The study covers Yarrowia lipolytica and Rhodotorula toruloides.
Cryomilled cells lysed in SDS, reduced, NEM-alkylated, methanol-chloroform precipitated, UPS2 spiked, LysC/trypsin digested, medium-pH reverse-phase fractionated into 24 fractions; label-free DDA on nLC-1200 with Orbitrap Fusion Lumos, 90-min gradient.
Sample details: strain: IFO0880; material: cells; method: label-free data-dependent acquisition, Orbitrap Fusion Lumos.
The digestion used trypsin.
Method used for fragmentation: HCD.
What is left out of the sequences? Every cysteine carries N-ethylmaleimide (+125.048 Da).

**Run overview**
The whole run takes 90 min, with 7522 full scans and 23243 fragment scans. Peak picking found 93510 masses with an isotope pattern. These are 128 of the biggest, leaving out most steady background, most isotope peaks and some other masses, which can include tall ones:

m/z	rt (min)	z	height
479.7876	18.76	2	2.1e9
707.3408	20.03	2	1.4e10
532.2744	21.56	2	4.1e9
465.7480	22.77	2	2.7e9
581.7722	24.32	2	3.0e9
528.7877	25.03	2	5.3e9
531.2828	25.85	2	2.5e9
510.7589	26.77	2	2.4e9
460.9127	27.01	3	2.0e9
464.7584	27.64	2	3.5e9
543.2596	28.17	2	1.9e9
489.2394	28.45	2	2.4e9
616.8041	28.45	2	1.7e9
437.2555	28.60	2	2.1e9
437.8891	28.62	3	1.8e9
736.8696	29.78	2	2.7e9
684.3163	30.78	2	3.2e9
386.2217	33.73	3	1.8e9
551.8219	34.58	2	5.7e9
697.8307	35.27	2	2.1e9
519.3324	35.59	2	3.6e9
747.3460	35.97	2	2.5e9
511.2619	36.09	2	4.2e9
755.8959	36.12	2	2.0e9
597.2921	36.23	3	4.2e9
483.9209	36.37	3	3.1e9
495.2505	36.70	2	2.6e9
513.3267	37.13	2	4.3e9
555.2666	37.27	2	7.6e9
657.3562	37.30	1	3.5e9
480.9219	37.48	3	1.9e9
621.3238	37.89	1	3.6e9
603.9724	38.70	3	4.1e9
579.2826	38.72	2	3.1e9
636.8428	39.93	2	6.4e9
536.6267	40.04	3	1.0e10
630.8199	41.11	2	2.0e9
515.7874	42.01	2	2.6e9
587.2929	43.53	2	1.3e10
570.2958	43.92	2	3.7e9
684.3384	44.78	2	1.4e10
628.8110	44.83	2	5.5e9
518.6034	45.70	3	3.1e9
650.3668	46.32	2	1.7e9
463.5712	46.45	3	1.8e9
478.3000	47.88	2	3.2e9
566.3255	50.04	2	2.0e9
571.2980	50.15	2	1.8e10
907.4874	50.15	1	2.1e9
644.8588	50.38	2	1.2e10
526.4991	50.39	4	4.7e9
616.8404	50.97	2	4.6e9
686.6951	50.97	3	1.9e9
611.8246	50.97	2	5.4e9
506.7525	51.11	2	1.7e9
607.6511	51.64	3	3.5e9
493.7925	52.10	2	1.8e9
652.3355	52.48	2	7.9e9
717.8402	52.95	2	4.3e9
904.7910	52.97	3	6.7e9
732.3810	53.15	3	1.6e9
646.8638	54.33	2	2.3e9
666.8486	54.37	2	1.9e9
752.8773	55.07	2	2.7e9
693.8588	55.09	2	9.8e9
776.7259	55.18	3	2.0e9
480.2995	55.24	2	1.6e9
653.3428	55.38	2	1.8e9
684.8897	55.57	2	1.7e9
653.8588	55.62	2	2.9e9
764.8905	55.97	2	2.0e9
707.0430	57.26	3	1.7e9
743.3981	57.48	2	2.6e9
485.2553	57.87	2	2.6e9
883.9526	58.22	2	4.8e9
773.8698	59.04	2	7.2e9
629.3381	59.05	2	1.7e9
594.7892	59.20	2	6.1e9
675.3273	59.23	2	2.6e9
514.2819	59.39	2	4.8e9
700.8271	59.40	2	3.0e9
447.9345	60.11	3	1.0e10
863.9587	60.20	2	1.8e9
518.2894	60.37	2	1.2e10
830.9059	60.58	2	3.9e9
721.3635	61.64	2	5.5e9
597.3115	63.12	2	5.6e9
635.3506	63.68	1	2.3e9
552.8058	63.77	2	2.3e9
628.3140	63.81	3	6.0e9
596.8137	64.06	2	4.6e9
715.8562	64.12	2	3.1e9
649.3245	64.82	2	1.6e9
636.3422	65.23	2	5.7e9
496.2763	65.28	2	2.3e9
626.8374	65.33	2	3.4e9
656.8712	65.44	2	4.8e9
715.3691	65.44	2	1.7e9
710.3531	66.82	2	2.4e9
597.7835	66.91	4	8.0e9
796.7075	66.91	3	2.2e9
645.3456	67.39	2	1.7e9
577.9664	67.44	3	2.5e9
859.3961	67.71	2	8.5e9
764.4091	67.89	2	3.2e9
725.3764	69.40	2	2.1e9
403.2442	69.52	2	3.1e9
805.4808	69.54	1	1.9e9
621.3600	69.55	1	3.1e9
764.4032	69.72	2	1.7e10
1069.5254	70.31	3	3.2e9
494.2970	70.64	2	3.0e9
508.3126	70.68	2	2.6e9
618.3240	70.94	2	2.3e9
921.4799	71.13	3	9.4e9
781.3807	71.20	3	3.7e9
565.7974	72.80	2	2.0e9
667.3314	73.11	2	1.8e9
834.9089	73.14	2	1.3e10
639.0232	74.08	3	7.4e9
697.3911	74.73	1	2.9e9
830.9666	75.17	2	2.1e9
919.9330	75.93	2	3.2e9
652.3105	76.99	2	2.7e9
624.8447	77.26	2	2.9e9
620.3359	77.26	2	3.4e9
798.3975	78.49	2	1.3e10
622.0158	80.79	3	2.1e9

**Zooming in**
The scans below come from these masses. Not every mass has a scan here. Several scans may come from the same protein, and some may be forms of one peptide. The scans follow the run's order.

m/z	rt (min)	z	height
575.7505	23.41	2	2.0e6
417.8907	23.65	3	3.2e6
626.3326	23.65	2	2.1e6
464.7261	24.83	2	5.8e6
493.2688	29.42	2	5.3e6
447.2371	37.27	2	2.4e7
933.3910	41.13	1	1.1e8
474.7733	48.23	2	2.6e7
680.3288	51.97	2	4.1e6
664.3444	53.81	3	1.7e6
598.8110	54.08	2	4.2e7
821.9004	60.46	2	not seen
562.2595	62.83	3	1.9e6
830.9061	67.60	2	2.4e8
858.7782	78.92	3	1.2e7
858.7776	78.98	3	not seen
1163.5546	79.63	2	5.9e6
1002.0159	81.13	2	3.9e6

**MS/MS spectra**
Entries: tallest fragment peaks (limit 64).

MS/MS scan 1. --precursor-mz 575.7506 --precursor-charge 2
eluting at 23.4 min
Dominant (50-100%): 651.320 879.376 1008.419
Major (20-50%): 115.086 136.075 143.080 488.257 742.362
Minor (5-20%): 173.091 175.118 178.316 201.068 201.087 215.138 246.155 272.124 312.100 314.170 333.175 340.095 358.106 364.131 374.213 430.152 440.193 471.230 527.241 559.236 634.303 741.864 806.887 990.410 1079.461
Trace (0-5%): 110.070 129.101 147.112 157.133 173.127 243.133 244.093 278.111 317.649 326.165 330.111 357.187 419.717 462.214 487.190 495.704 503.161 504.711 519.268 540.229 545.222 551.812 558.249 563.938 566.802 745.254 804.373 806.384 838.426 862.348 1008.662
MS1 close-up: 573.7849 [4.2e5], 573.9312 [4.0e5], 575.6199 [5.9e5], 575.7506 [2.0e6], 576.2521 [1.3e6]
Identified fragments:
| m/z | ion |
|---|---|
| 175.118 | y1 +R |
| 246.155 | y2 +A |
| 374.213 | y3 +Q |
| 488.257 | y4 +N |
| 651.320 | y5 +Y |
| 326.165 | y5^2+ |
| 879.376 | y6 +C |
| 440.193 | y6^2+ |
| 1008.419 | y7 +E |
| 504.711 | y7^2+ |
| 1079.461 | y8 +A |
| 540.229 | y8^2+ |
| 143.080 | b2 +AA |
| 272.124 | b3 +E |
| 357.187 | y3-17 |
| 471.230 | y4-17 |
| 634.303 | y5-17 |
| 317.649 | y5-17^2+ |
| 862.348 | y6-17 |
| 990.410 | y7-18 |
| 495.704 | y7-18^2+ |
| 115.086 | a2 |
| 173.091 | internal-AE-28 |
| 201.087 | internal-AE |
| 278.111 | internal-YN |
| 330.111 | internal-EC-28 |
| 340.095 | internal-EC-18 |
| 358.106 | internal-EC |
| 136.075 | Imm-Y |
Candidate: AAECYNQAR
Confidence: 99%
Other candidates: none close
Source protein: Protein SMG7 (AAT19DRAFT_10346, A0A2T0A0E0)

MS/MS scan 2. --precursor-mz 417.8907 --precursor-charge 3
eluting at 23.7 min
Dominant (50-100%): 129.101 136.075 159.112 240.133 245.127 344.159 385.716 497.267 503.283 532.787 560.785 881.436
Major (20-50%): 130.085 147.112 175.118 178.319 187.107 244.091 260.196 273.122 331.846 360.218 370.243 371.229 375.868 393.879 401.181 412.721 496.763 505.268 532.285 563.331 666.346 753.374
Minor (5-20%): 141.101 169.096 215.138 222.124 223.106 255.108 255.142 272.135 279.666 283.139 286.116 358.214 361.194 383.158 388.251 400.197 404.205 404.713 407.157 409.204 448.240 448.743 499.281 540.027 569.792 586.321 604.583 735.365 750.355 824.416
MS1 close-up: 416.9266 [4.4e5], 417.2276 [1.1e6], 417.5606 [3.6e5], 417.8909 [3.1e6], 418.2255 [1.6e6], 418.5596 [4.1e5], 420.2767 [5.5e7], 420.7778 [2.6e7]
Identified fragments:
| m/z | ion |
|---|---|
| 147.112 | y1 +K |
| 260.196 | y2 +I |
| 388.251 | y3 +Q |
| 503.283 | y4 +D |
| 666.346 | y5 +Y |
| 753.374 | y6 +S |
| 824.416 | y7 +A |
| 881.436 | y8 +G |
| 505.268 | y9^2+ +K |
| 569.792 | y10^2+ +E |
| 371.229 | b3 +LEK |
| 499.281 | b5 +GA |
| 586.321 | b6 +S |
| 129.101 | y1-18 |
| 130.085 | y1-17 |
| 370.243 | y3-18 |
| 735.365 | y6-18 |
| 404.205 | y7-17^2+ |
| 496.763 | y9-17^2+ |
| 560.785 | y10-18^2+ |
| 215.138 | a2 |
| 407.157 | internal-YDQ |
| 136.075 | Imm-Y |
Candidate: LEKGASYDQIK
Confidence: 99%
Other candidates: none close
Source protein: Glyceraldehyde-3-phosphate dehydrogenase (Rt10032_c15g5469, A0A511KM39)

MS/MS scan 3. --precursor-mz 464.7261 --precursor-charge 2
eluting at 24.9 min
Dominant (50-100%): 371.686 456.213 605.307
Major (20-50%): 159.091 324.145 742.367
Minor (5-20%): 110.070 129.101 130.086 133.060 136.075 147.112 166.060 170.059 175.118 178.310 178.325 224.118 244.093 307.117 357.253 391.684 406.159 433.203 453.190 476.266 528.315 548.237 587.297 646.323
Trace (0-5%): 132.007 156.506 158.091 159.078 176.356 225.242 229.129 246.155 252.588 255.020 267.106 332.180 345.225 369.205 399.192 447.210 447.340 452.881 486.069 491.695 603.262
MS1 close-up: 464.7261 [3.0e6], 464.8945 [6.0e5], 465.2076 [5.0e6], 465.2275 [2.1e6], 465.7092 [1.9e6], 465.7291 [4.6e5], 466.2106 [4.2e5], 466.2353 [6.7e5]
Identified fragments:
| m/z | ion |
|---|---|
| 175.118 | y1 +R |
| 246.155 | y2 +A |
| 345.225 | y3 +V |
| 476.266 | y4 +M |
| 605.307 | y5 +E |
| 742.367 | y6 +H |
| 371.686 | y6^2+ |
| 324.145 | b2 +WH |
| 453.190 | b3 +E |
| 158.091 | y1-17 |
| 229.129 | y2-17 |
| 587.297 | y5-18 |
| 456.213 | prec-17^2+ |
| 267.106 | internal-HE |
| 110.070 | Imm-H |
| 159.091 | Imm-W |
Candidate: WHEMVAR
Confidence: 99%
Other candidates: none close
Source protein: FGENESH: predicted gene_9.364 protein (FGENESH: predicted gene_9.364, A0A0K3CKD7)

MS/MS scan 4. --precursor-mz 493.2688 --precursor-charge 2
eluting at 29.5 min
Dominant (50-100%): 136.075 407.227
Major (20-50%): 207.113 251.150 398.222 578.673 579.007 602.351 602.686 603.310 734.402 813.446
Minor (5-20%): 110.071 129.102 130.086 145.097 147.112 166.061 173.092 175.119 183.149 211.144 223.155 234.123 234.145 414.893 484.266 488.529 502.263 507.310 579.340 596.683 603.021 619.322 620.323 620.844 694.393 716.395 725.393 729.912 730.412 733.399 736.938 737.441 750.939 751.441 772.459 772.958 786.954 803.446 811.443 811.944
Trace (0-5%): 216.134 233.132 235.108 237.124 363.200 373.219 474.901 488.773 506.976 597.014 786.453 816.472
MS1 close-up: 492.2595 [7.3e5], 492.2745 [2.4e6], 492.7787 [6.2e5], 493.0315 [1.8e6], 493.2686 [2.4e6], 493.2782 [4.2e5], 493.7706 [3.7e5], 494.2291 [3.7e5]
Identified fragments:
| m/z | ion |
|---|---|
| 175.119 | y1 +R |
| 373.219 | y3 +TP |
| 502.263 | y4 +E |
| 603.310 | y5 +T |
| 716.395 | y6 +L |
| 813.446 | y7 +P |
| 407.227 | y7^2+ |
| 173.092 | b2 +AT |
| 398.222 | y7-18^2+ |
| 145.097 | a2 |
| 484.266 | prec-18^2+ |
Candidate: ATPLTETPR
Confidence: 95%
Other candidates: none close
Source protein: Eukaryotic mitochondrial regulator protein-domain containing protein (FGENESH: predicted gene_17.77, A0A0K3CQU3)

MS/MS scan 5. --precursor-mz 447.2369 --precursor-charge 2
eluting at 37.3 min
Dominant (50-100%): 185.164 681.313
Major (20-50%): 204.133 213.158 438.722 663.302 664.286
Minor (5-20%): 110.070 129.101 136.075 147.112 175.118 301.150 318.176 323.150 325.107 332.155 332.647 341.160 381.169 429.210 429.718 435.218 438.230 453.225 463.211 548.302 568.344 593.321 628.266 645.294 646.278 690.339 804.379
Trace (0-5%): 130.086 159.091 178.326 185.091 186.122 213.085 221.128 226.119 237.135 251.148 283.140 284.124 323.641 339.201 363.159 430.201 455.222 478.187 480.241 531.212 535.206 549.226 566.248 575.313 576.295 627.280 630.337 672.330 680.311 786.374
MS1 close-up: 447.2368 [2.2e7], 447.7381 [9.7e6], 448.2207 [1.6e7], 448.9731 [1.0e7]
Identified fragments:
| m/z | ion |
|---|---|
| 147.112 | y1 +K |
| 204.133 | y2 +G |
| 318.176 | y3 +N |
| 681.313 | y6 +PE(al)L |
| 341.160 | y6^2+ |
| 213.158 | b2 +VI |
| 463.211 | b4 +PE(al) |
| 576.295 | b5 +L |
| 690.339 | b6 +N |
| 129.101 | y1-18 |
| 130.086 | y1-17 |
| 186.122 | y2-18 |
| 301.150 | y3-17 |
| 566.248 | y5-18 |
| 284.124 | y5-17^2+ |
| 663.302 | y6-18 |
| 664.286 | y6-17 |
| 332.155 | y6-18^2+ |
| 332.647 | y6-17^2+ |
| 672.330 | b6-18 |
| 185.164 | a2 |
| 435.218 | a4 |
| 548.302 | a5 |
| 438.230 | prec-18^2+ |
| 438.722 | prec-17^2+ |
| 478.187 | internal-PE(al)LN |
| 535.206 | internal-PE(al)LNG |
Candidate: VIPELNGK with an aluminium ion in place of three protons (+23.958 Da); the site is not settled
Confidence: 90%
Other candidates: none close
Source protein: Glyceraldehyde-3-phosphate dehydrogenase (Rt10032_c15g5469, A0A511KM39)

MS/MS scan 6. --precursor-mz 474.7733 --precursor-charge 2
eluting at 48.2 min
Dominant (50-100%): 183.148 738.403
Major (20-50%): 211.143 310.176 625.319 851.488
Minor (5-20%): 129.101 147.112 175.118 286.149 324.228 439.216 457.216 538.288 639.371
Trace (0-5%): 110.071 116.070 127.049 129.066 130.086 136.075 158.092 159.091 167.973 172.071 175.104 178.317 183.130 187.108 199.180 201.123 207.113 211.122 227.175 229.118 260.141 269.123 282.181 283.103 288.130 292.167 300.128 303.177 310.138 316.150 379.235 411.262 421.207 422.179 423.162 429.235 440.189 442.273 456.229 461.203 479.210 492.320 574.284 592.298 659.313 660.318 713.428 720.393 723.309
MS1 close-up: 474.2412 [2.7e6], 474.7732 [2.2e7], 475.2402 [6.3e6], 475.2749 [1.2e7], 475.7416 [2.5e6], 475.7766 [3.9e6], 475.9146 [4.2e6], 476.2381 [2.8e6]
Identified fragments:
| m/z | ion |
|---|---|
| 147.112 | y1 +K |
| 310.176 | y2 +Y |
| 439.216 | y3 +E |
| 538.288 | y4 +V |
| 625.319 | y5 +S |
| 738.403 | y6 +I |
| 851.488 | y7 +I |
| 211.143 | b2 +PI |
| 324.228 | b3 +I |
| 411.262 | b4 +S |
| 639.371 | b6 +VE |
| 129.101 | y1-18 |
| 130.086 | y1-17 |
| 292.167 | y2-18 |
| 421.207 | y3-18 |
| 720.393 | y6-18 |
| 492.320 | b5-18 |
| 183.148 | a2 |
| 187.108 | internal-SV |
| 199.180 | internal-II-28 |
| 201.123 | internal-IS |
| 227.175 | internal-II |
| 229.118 | internal-VE |
| 316.150 | internal-SVE |
| 429.235 | internal-ISVE |
| 479.210 | internal-SVEY |
| 136.075 | Imm-Y |
Candidate: PIISVEYK
Confidence: 90%
Other candidates: none close

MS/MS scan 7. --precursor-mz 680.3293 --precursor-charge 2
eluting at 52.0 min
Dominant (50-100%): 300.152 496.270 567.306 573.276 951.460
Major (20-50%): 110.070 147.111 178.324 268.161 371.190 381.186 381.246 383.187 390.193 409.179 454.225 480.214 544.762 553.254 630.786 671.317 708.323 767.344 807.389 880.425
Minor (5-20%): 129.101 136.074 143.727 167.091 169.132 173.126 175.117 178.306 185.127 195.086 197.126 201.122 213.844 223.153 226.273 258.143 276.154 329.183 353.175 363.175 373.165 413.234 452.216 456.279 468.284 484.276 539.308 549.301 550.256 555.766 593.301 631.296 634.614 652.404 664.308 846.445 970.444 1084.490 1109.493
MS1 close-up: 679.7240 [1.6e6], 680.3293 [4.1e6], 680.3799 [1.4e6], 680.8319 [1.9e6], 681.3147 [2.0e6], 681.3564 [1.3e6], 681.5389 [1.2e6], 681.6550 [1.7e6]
Identified fragments:
| m/z | ion |
|---|---|
| 147.111 | y1 +K |
| 276.154 | y2 +E |
| 390.193 | y3 +N |
| 553.254 | y4 +Y |
| 767.344 | y6 +DV |
| 880.425 | y7 +I |
| 951.460 | y8 +A |
| 544.762 | y9^2+ +H |
| 573.276 | y10^2+ +G |
| 630.786 | y11^2+ +D |
| 409.179 | b4 |
| 480.214 | b5 +A |
| 593.301 | b6 +I |
| 708.323 | b7 +D |
| 807.389 | b8 +V |
| 970.444 | b9 +Y |
| 1084.490 | b10 +N |
| 129.101 | y1-18 |
| 258.143 | y2-18 |
| 373.165 | y3-17 |
| 452.216 | a5 |
| 671.317 | prec-18^2+ |
| 167.091 | internal-GH-28 |
| 185.127 | internal-AI |
| 195.086 | internal-GH |
| 300.152 | internal-AID |
| 110.070 | Imm-H |
| 136.074 | Imm-Y |
Candidate: VDGHAIDVYNEK
Confidence: 99%
Other candidates: none close
Source protein: Glyceraldehyde-3-phosphate dehydrogenase (Rt10032_c15g5469, A0A511KM39)

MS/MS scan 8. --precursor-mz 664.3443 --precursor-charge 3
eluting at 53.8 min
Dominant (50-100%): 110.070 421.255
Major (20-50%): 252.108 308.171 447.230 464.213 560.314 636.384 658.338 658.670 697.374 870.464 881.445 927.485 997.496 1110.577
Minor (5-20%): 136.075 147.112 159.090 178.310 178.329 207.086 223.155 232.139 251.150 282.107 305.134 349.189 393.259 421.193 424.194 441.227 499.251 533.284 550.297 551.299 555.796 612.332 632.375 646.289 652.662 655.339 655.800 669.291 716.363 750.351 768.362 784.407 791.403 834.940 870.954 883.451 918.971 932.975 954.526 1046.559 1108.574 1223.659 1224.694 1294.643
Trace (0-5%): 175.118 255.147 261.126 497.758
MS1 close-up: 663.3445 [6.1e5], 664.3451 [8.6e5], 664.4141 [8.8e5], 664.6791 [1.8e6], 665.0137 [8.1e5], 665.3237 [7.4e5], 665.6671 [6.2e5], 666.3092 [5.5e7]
Identified fragments:
| m/z | ion |
|---|---|
| 175.118 | y1 +R |
| 232.139 | y2 +G |
| 447.230 | y4 +SQ |
| 560.314 | y5 +I |
| 697.374 | y6 +H |
| 349.189 | y6^2+ |
| 883.451 | y7 +W |
| 997.496 | y8 +N |
| 499.251 | y8^2+ |
| 1110.577 | y9 +I |
| 555.796 | y9^2+ |
| 1223.659 | y10 +L |
| 612.332 | y10^2+ |
| 834.940 | y15^2+ |
| 870.464 | y16^2+ +A |
| 927.485 | y17^2+ +N |
| 252.108 | b2 +HN |
| 424.194 | b4 +AT |
| 669.291 | b7 +TGS |
| 768.362 | b8 +V |
| 881.445 | b9 +L |
| 441.227 | b9^2+ |
| 1108.574 | b11 +IN |
| 1294.643 | b12 +W |
| 716.363 | b13^2+ +H |
| 918.971 | y17-17^2+ |
| 305.134 | b3-18 |
| 750.351 | b8-18 |
| 658.338 | prec-18^3+ |
| 658.670 | prec-17^3+ |
| 223.155 | internal-HI-28 |
| 251.150 | internal-HI |
| 110.070 | Imm-H |
| 159.090 | Imm-W |
Candidate: HNATTGSVLINWHISQGR
Confidence: 99%
Other candidates: none close
Source protein: NADP-dependent oxidoreductase domain-containing protein (YALI1_C18771g, A0A1D8NB06, Yarrowia lipolytica)

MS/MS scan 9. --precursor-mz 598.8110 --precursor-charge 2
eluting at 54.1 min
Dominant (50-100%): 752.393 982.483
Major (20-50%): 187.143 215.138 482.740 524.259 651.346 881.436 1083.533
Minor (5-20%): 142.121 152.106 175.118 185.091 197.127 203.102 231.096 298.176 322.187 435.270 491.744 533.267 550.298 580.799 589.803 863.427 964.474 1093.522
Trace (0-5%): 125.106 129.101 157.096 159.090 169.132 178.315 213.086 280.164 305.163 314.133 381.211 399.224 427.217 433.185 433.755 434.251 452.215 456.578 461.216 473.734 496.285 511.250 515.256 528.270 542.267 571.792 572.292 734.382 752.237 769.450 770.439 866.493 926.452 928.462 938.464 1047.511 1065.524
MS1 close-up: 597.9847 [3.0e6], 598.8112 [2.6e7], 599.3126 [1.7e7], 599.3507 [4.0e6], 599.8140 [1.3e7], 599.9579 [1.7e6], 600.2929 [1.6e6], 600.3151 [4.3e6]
Identified fragments:
| m/z | ion |
|---|---|
| 175.118 | y1 +R |
| 322.187 | y2 +F |
| 435.270 | y3 +L |
| 550.298 | y4 +D |
| 651.346 | y5 +T |
| 752.393 | y6 +T |
| 881.436 | y7 +E |
| 982.483 | y8 +T |
| 491.744 | y8^2+ |
| 1083.533 | y9 +T |
| 542.267 | y9^2+ |
| 215.138 | b2 +LT |
| 305.163 | y2-17 |
| 533.267 | y4-17 |
| 734.382 | y6-18 |
| 863.427 | y7-18 |
| 964.474 | y8-18 |
| 482.740 | y8-18^2+ |
| 1065.524 | y9-18 |
| 197.127 | b2-18 |
| 298.176 | b3-18 |
| 427.217 | b4-18 |
| 528.270 | b5-18 |
| 187.143 | a2 |
| 589.803 | prec-18^2+ |
| 185.091 | internal-TT-18 |
| 203.102 | internal-TT |
| 213.086 | internal-TE-18 |
| 231.096 | internal-TE |
Candidate: LTTETTDLFR
Confidence: 99%
Other candidates: none close
Source protein: Protein SMG7 (AAT19DRAFT_10346, A0A2T0A0E0)

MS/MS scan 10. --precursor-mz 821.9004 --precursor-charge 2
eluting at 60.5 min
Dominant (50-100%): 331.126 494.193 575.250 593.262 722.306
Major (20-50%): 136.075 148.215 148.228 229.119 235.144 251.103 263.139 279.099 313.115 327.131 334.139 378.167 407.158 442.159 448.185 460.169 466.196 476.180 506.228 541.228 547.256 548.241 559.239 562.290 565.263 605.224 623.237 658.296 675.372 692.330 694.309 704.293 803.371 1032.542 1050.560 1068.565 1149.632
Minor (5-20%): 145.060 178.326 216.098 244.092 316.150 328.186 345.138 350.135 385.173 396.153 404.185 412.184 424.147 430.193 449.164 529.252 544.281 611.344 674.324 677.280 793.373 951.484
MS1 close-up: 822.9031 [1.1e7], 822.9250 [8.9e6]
Identified fragments:
| m/z | ion |
|---|---|
| 951.484 | y9 |
| 1050.560 | y10 +V |
| 1149.632 | y11 +V |
| 145.060 | b2 +SG |
| 216.098 | b3 +A |
| 331.126 | b4 +D |
| 494.193 | b5 +Y |
| 593.262 | b6 +V |
| 692.330 | b7 +V |
| 1032.542 | y10-18 |
| 313.115 | b4-18 |
| 476.180 | b5-18 |
| 575.250 | b6-18 |
| 674.324 | b7-18 |
| 803.371 | b8-18 |
| 466.196 | a5 |
| 565.263 | a6 |
| 244.092 | internal-GAD |
| 316.150 | internal-VES |
| 328.186 | internal-VVE |
| 350.135 | internal-ADY |
| 378.167 | internal-DYV |
| 407.158 | internal-GADY |
| 136.075 | Imm-Y |
Candidate: SGADYVVEST(-h2o)GVFTTK
Confidence: 10%
Other candidates: SGADYVVESTGVFT(-h2o)TK 10%; SGADYVVESTGVFTT(-h2o)K 10%; SGADYVVES(-h2o)TGVFTTK 5%
Source protein: Glyceraldehyde-3-phosphate dehydrogenase (Rt10032_c15g5469, A0A511KM39), if the peptide is right

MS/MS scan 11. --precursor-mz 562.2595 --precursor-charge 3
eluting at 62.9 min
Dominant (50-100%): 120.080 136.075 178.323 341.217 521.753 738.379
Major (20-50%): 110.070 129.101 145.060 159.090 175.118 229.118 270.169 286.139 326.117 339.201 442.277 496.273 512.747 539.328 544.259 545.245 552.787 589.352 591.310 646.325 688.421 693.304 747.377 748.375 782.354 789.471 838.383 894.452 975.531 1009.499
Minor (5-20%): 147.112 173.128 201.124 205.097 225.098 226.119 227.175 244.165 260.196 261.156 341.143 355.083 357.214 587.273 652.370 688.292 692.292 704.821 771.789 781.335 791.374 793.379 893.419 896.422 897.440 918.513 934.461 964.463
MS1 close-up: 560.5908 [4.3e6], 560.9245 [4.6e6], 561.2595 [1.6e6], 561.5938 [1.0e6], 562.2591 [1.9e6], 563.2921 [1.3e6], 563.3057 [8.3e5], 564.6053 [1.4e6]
Identified fragments:
| m/z | ion |
|---|---|
| 147.112 | y1 +K |
| 496.273 | y4 +FTT |
| 652.370 | y6 +GV |
| 145.060 | b2 +SG |
| 355.083 | b4 +AD(al) |
| 129.101 | y1-18 |
| 120.080 | Imm-F |
| 136.075 | Imm-Y |
Candidate: SGADYVVESTGVFTTK and an aluminium ion in place of three protons (+23.958 Da), position not fixed by the fragments
Confidence: 35%
Other candidates: none close
Source protein: Glyceraldehyde-3-phosphate dehydrogenase (Rt10032_c15g5469, A0A511KM39), if the peptide is right

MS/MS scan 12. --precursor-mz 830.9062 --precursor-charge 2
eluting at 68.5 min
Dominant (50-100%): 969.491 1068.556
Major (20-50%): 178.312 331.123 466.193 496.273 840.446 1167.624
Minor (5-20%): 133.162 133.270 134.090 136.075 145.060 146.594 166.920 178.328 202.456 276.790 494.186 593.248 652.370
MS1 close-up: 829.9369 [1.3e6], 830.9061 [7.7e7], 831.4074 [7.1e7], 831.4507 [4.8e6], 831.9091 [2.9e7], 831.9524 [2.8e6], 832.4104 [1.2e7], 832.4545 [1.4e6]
Identified fragments:
| m/z | ion |
|---|---|
| 496.273 | y4 |
| 652.370 | y6 +GV |
| 840.446 | y8 +ST |
| 969.491 | y9 +E |
| 1068.556 | y10 +V |
| 1167.624 | y11 +V |
| 145.060 | b2 +SG |
| 331.123 | b4 +AD |
| 494.186 | b5 +Y |
| 593.248 | b6 +V |
| 466.193 | a5 |
| 136.075 | Imm-Y |
Candidate: SGADYVVESTGVFTTK
Confidence: 99%
Other candidates: none close
Source protein: Glyceraldehyde-3-phosphate dehydrogenase (Rt10032_c15g5469, A0A511KM39)

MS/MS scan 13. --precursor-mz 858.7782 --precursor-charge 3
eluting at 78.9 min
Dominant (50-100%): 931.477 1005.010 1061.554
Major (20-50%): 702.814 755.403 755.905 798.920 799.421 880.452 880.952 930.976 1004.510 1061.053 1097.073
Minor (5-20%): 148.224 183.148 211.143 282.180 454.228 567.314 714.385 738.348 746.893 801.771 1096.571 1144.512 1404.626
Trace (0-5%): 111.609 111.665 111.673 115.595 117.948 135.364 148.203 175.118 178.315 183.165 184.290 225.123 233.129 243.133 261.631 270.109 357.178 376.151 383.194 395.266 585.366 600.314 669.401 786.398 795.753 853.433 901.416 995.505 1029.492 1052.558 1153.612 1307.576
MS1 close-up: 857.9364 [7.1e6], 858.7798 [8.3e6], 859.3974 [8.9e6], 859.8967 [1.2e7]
Identified fragments:
| m/z | ion |
|---|---|
| 175.118 | y1 +R |
| 585.366 | y5 |
| 755.403 | y14^2+ |
| 798.920 | y15^2+ +S |
| 880.452 | y16^2+ +Y |
| 1004.510 | y18^2+ +FT |
| 1061.053 | y19^2+ +L |
| 1096.571 | y20^2+ +A |
| 270.109 | b3 +GDP |
| 383.194 | b4 +L |
| 454.228 | b5 +A |
| 567.314 | b6 +L |
| 714.385 | b7 +F |
| 746.893 | y14-17^2+ |
| 995.505 | y18-18^2+ |
| 282.180 | internal-PLA |
| 395.266 | internal-PLAL |
| 755.905 | y14^2+ isotope |
| 799.421 | y15^2+ isotope |
| 880.952 | y16^2+ isotope |
| 1005.010 | y18^2+ isotope |
Candidate: GDPLALFTYSPPSSSSRPEPLTVR
Confidence: 90%
Other candidates: none close
Source protein: Nicotinamide N-methyltransferase (FGENESH: predicted gene_3.469, A0A0K3CBZ5)
Another precursor seems to contribute: ELAPYDQDWYYVR, 2+, precursor 859.40. Ions: b2 243.133, y4 600.314, y5 786.398, y6 901.416, y8 1144.512, y9 1307.576, y10 1404.626

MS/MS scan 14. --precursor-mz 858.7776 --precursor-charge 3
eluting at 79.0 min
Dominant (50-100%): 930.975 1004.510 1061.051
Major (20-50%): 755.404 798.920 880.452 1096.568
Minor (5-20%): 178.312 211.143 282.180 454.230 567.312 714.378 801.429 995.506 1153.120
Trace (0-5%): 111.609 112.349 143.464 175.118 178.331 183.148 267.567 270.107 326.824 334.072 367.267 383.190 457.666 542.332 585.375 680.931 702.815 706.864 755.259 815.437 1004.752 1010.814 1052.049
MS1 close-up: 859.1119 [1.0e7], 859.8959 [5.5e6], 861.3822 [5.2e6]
Same precursor as scan 13 and at about the same time. The peaks in common include that scan's y1, y5, y14^2+, y15^2+, y16^2+, y18^2+, y19^2+ and y20^2+.
Identified fragments:
| m/z | ion |
|---|---|
| 175.118 | y1 +R |
| 585.375 | y5 |
| 706.864 | y13^2+ |
| 755.404 | y14^2+ +P |
| 798.920 | y15^2+ +S |
| 880.452 | y16^2+ +Y |
| 1004.510 | y18^2+ +FT |
| 1061.051 | y19^2+ +L |
| 1096.568 | y20^2+ +A |
| 1153.120 | y21^2+ +L |
| 801.429 | y22^3+ +P |
| 270.107 | b3 +GDP |
| 383.190 | b4 +L |
| 454.230 | b5 +A |
| 567.312 | b6 +L |
| 714.378 | b7 +F |
| 815.437 | b8 +T |
| 930.975 | b18^2+ |
| 995.506 | y18-18^2+ |
| 1052.049 | y19-18^2+ |
| 183.148 | internal-PL-28 |
| 211.143 | internal-PL |
| 282.180 | internal-PLA |
| 542.332 | internal-PLALF |
Candidate: GDPLALFTYSPPSSSSRPEPLTVR
Confidence: 99%
Other candidates: none close
Source protein: Nicotinamide N-methyltransferase (FGENESH: predicted gene_3.469, A0A0K3CBZ5)

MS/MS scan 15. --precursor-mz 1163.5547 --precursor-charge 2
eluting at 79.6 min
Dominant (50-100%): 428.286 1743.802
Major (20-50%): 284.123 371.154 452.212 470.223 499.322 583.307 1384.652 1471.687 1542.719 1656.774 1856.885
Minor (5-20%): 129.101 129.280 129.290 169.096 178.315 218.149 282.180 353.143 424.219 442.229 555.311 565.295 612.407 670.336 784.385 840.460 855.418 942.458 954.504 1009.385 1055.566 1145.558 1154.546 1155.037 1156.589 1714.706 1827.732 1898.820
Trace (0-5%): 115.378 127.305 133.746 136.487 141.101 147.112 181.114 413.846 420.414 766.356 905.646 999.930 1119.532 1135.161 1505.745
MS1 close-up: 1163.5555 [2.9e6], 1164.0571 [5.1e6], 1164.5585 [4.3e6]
Identified fragments:
| m/z | ion |
|---|---|
| 147.112 | y1 +K |
| 218.149 | y2 +A |
| 428.286 | y4 +PL |
| 499.322 | y5 +A |
| 612.407 | y6 +L |
| 840.460 | y7 +C |
| 954.504 | y8 +N |
| 1156.589 | y10 +TT |
| 1384.652 | y11 +C |
| 1471.687 | y12 +S |
| 1542.719 | y13 +A |
| 1656.774 | y14 +N |
| 1743.802 | y15 +S |
| 1856.885 | y16 +I |
| 169.096 | b2 +PA |
| 284.123 | b3 +D |
| 371.154 | b4 +S |
| 470.223 | b5 +V |
| 583.307 | b6 +I |
| 670.336 | b7 +S |
| 784.385 | b8 +N |
| 855.418 | b9 +A |
| 942.458 | b10 +S |
| 1714.706 | b15 |
| 1898.820 | b17 +LA |
| 129.101 | y1-18 |
| 353.143 | b4-18 |
| 452.212 | b5-18 |
| 565.295 | b6-18 |
| 141.101 | a2 |
| 442.229 | a5 |
| 555.311 | a6 |
| 1154.546 | prec-18^2+ |
| 1155.037 | prec-17^2+ |
| 282.180 | internal-LAP |
Candidate: PADSVISNASCTTNCLAPLAK
Confidence: 99%
Other candidates: none close
Source protein: Glyceraldehyde-3-phosphate dehydrogenase (Rt10032_c15g5469, A0A511KM39)

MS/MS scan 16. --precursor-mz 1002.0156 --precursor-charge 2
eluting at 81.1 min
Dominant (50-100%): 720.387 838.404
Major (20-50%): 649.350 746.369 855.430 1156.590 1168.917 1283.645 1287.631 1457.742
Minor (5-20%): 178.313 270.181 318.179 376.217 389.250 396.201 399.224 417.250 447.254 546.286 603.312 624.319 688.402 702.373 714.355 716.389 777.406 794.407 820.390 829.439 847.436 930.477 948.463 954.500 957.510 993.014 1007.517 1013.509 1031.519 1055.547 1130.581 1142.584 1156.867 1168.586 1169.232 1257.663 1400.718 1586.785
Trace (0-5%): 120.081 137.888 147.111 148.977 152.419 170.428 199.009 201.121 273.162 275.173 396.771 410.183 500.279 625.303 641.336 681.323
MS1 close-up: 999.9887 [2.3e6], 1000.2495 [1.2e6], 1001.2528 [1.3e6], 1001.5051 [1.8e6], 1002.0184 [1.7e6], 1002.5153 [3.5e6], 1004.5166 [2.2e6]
Identified fragments:
| m/z | ion |
|---|---|
| 147.111 | y1 +K |
| 275.173 | y2 +Q |
| 376.217 | y3 +T |
| 447.254 | y4 +A |
| 649.350 | y6 +TT |
| 720.387 | y7 +A |
| 1156.590 | y11 |
| 1287.631 | y12 +M |
| 1400.718 | y13 +L |
| 1457.742 | y14 +G |
| 1586.785 | y15 +E |
| 318.179 | b3 +FGI |
| 417.250 | b4 +V |
| 546.286 | b5 +E |
| 603.312 | b6 +G |
| 716.389 | b7 +L |
| 847.436 | b8 +M |
| 930.477 | b9 +T(-h2o) |
| 1031.519 | b10 +T |
| 1130.581 | b11 +V |
| 1283.645 | b12 +H(ox) |
| 702.373 | y7-18 |
| 855.430 | y8-18 |
| 954.500 | y9-18 |
| 1055.547 | y10-18 |
| 829.439 | b8-18 |
| 1013.509 | b10-18 |
| 389.250 | a4 |
| 688.402 | a7 |
| 993.014 | prec-18^2+ |
| 201.121 | internal-TV |
| 270.181 | internal-GIV |
| 399.224 | internal-GIVE |
| 120.081 | Imm-F |
Candidate: FGIVEGLMT(-h2o)TVH(ox)ATTATQK
Confidence: 90%
Other candidates: none close
Source protein: Glyceraldehyde-3-phosphate dehydrogenase (Rt10032_c15g5469, A0A511KM39)

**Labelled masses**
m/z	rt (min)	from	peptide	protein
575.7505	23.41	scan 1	AAECYNQAR	Protein SMG7 (A0A2T0A0E0)
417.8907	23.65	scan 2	LEKGASYDQIK	Glyceraldehyde-3-phosphate dehydrogenase (A0A511KM39)
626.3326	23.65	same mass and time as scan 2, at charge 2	LEKGASYDQIK	Glyceraldehyde-3-phosphate dehydrogenase (A0A511KM39)
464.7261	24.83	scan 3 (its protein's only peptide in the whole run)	WHEMVAR	FGENESH: predicted gene_9.364 protein (A0A0K3CKD7) (rests on one peptide)
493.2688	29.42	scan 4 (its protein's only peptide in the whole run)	ATPLTETPR	Eukaryotic mitochondrial regulator protein-domain containing protein (A0A0K3CQU3) (rests on one peptide)
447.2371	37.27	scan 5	VIPELNGK with an aluminium ion in place of three protons (+23.958 Da); the site is not settled	Glyceraldehyde-3-phosphate dehydrogenase (A0A511KM39)
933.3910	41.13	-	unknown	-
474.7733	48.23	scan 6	PIISVEYK	-
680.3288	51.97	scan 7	VDGHAIDVYNEK	Glyceraldehyde-3-phosphate dehydrogenase (A0A511KM39)
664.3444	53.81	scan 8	HNATTGSVLINWHISQGR	NADP-dependent oxidoreductase domain-containing protein (A0A1D8NB06)
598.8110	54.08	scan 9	LTTETTDLFR	Protein SMG7 (A0A2T0A0E0)
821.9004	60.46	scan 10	SGADYVVEST(-h2o)GVFTTK (only a guess)	Glyceraldehyde-3-phosphate dehydrogenase (A0A511KM39), if the peptide is right
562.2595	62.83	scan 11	SGADYVVESTGVFTTK with an aluminium ion in place of three protons (+23.958 Da); the site is not settled (only a guess)	Glyceraldehyde-3-phosphate dehydrogenase (A0A511KM39), if the peptide is right
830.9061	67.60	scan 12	SGADYVVESTGVFTTK	Glyceraldehyde-3-phosphate dehydrogenase (A0A511KM39)
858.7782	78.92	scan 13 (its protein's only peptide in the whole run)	GDPLALFTYSPPSSSSRPEPLTVR	Nicotinamide N-methyltransferase (A0A0K3CBZ5) (rests on one peptide)
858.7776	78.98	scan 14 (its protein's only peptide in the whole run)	GDPLALFTYSPPSSSSRPEPLTVR	Nicotinamide N-methyltransferase (A0A0K3CBZ5) (rests on one peptide)
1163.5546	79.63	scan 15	PADSVISNASCTTNCLAPLAK	Glyceraldehyde-3-phosphate dehydrogenase (A0A511KM39)
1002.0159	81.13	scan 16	FGIVEGLMT(-h2o)TVH(ox)ATTATQK	Glyceraldehyde-3-phosphate dehydrogenase (A0A511KM39)

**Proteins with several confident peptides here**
- Scans 1 and 9: 2 peptides of Protein SMG7 (AAT19DRAFT_10346, A0A2T0A0E0). These scans cover residues 300-308 and 404-413 of its 1038 residues.
- Scans 2, 5, 7, 12, 15 and 16: 6 peptides of Glyceraldehyde-3-phosphate dehydrogenase (Rt10032_c15g5469, A0A511KM39). These scans cover residues 96-107, 117-132, 169-189, 195-213, 247-254 and 276-286 of its 343 residues. Scans 10 and 11 may belong here too.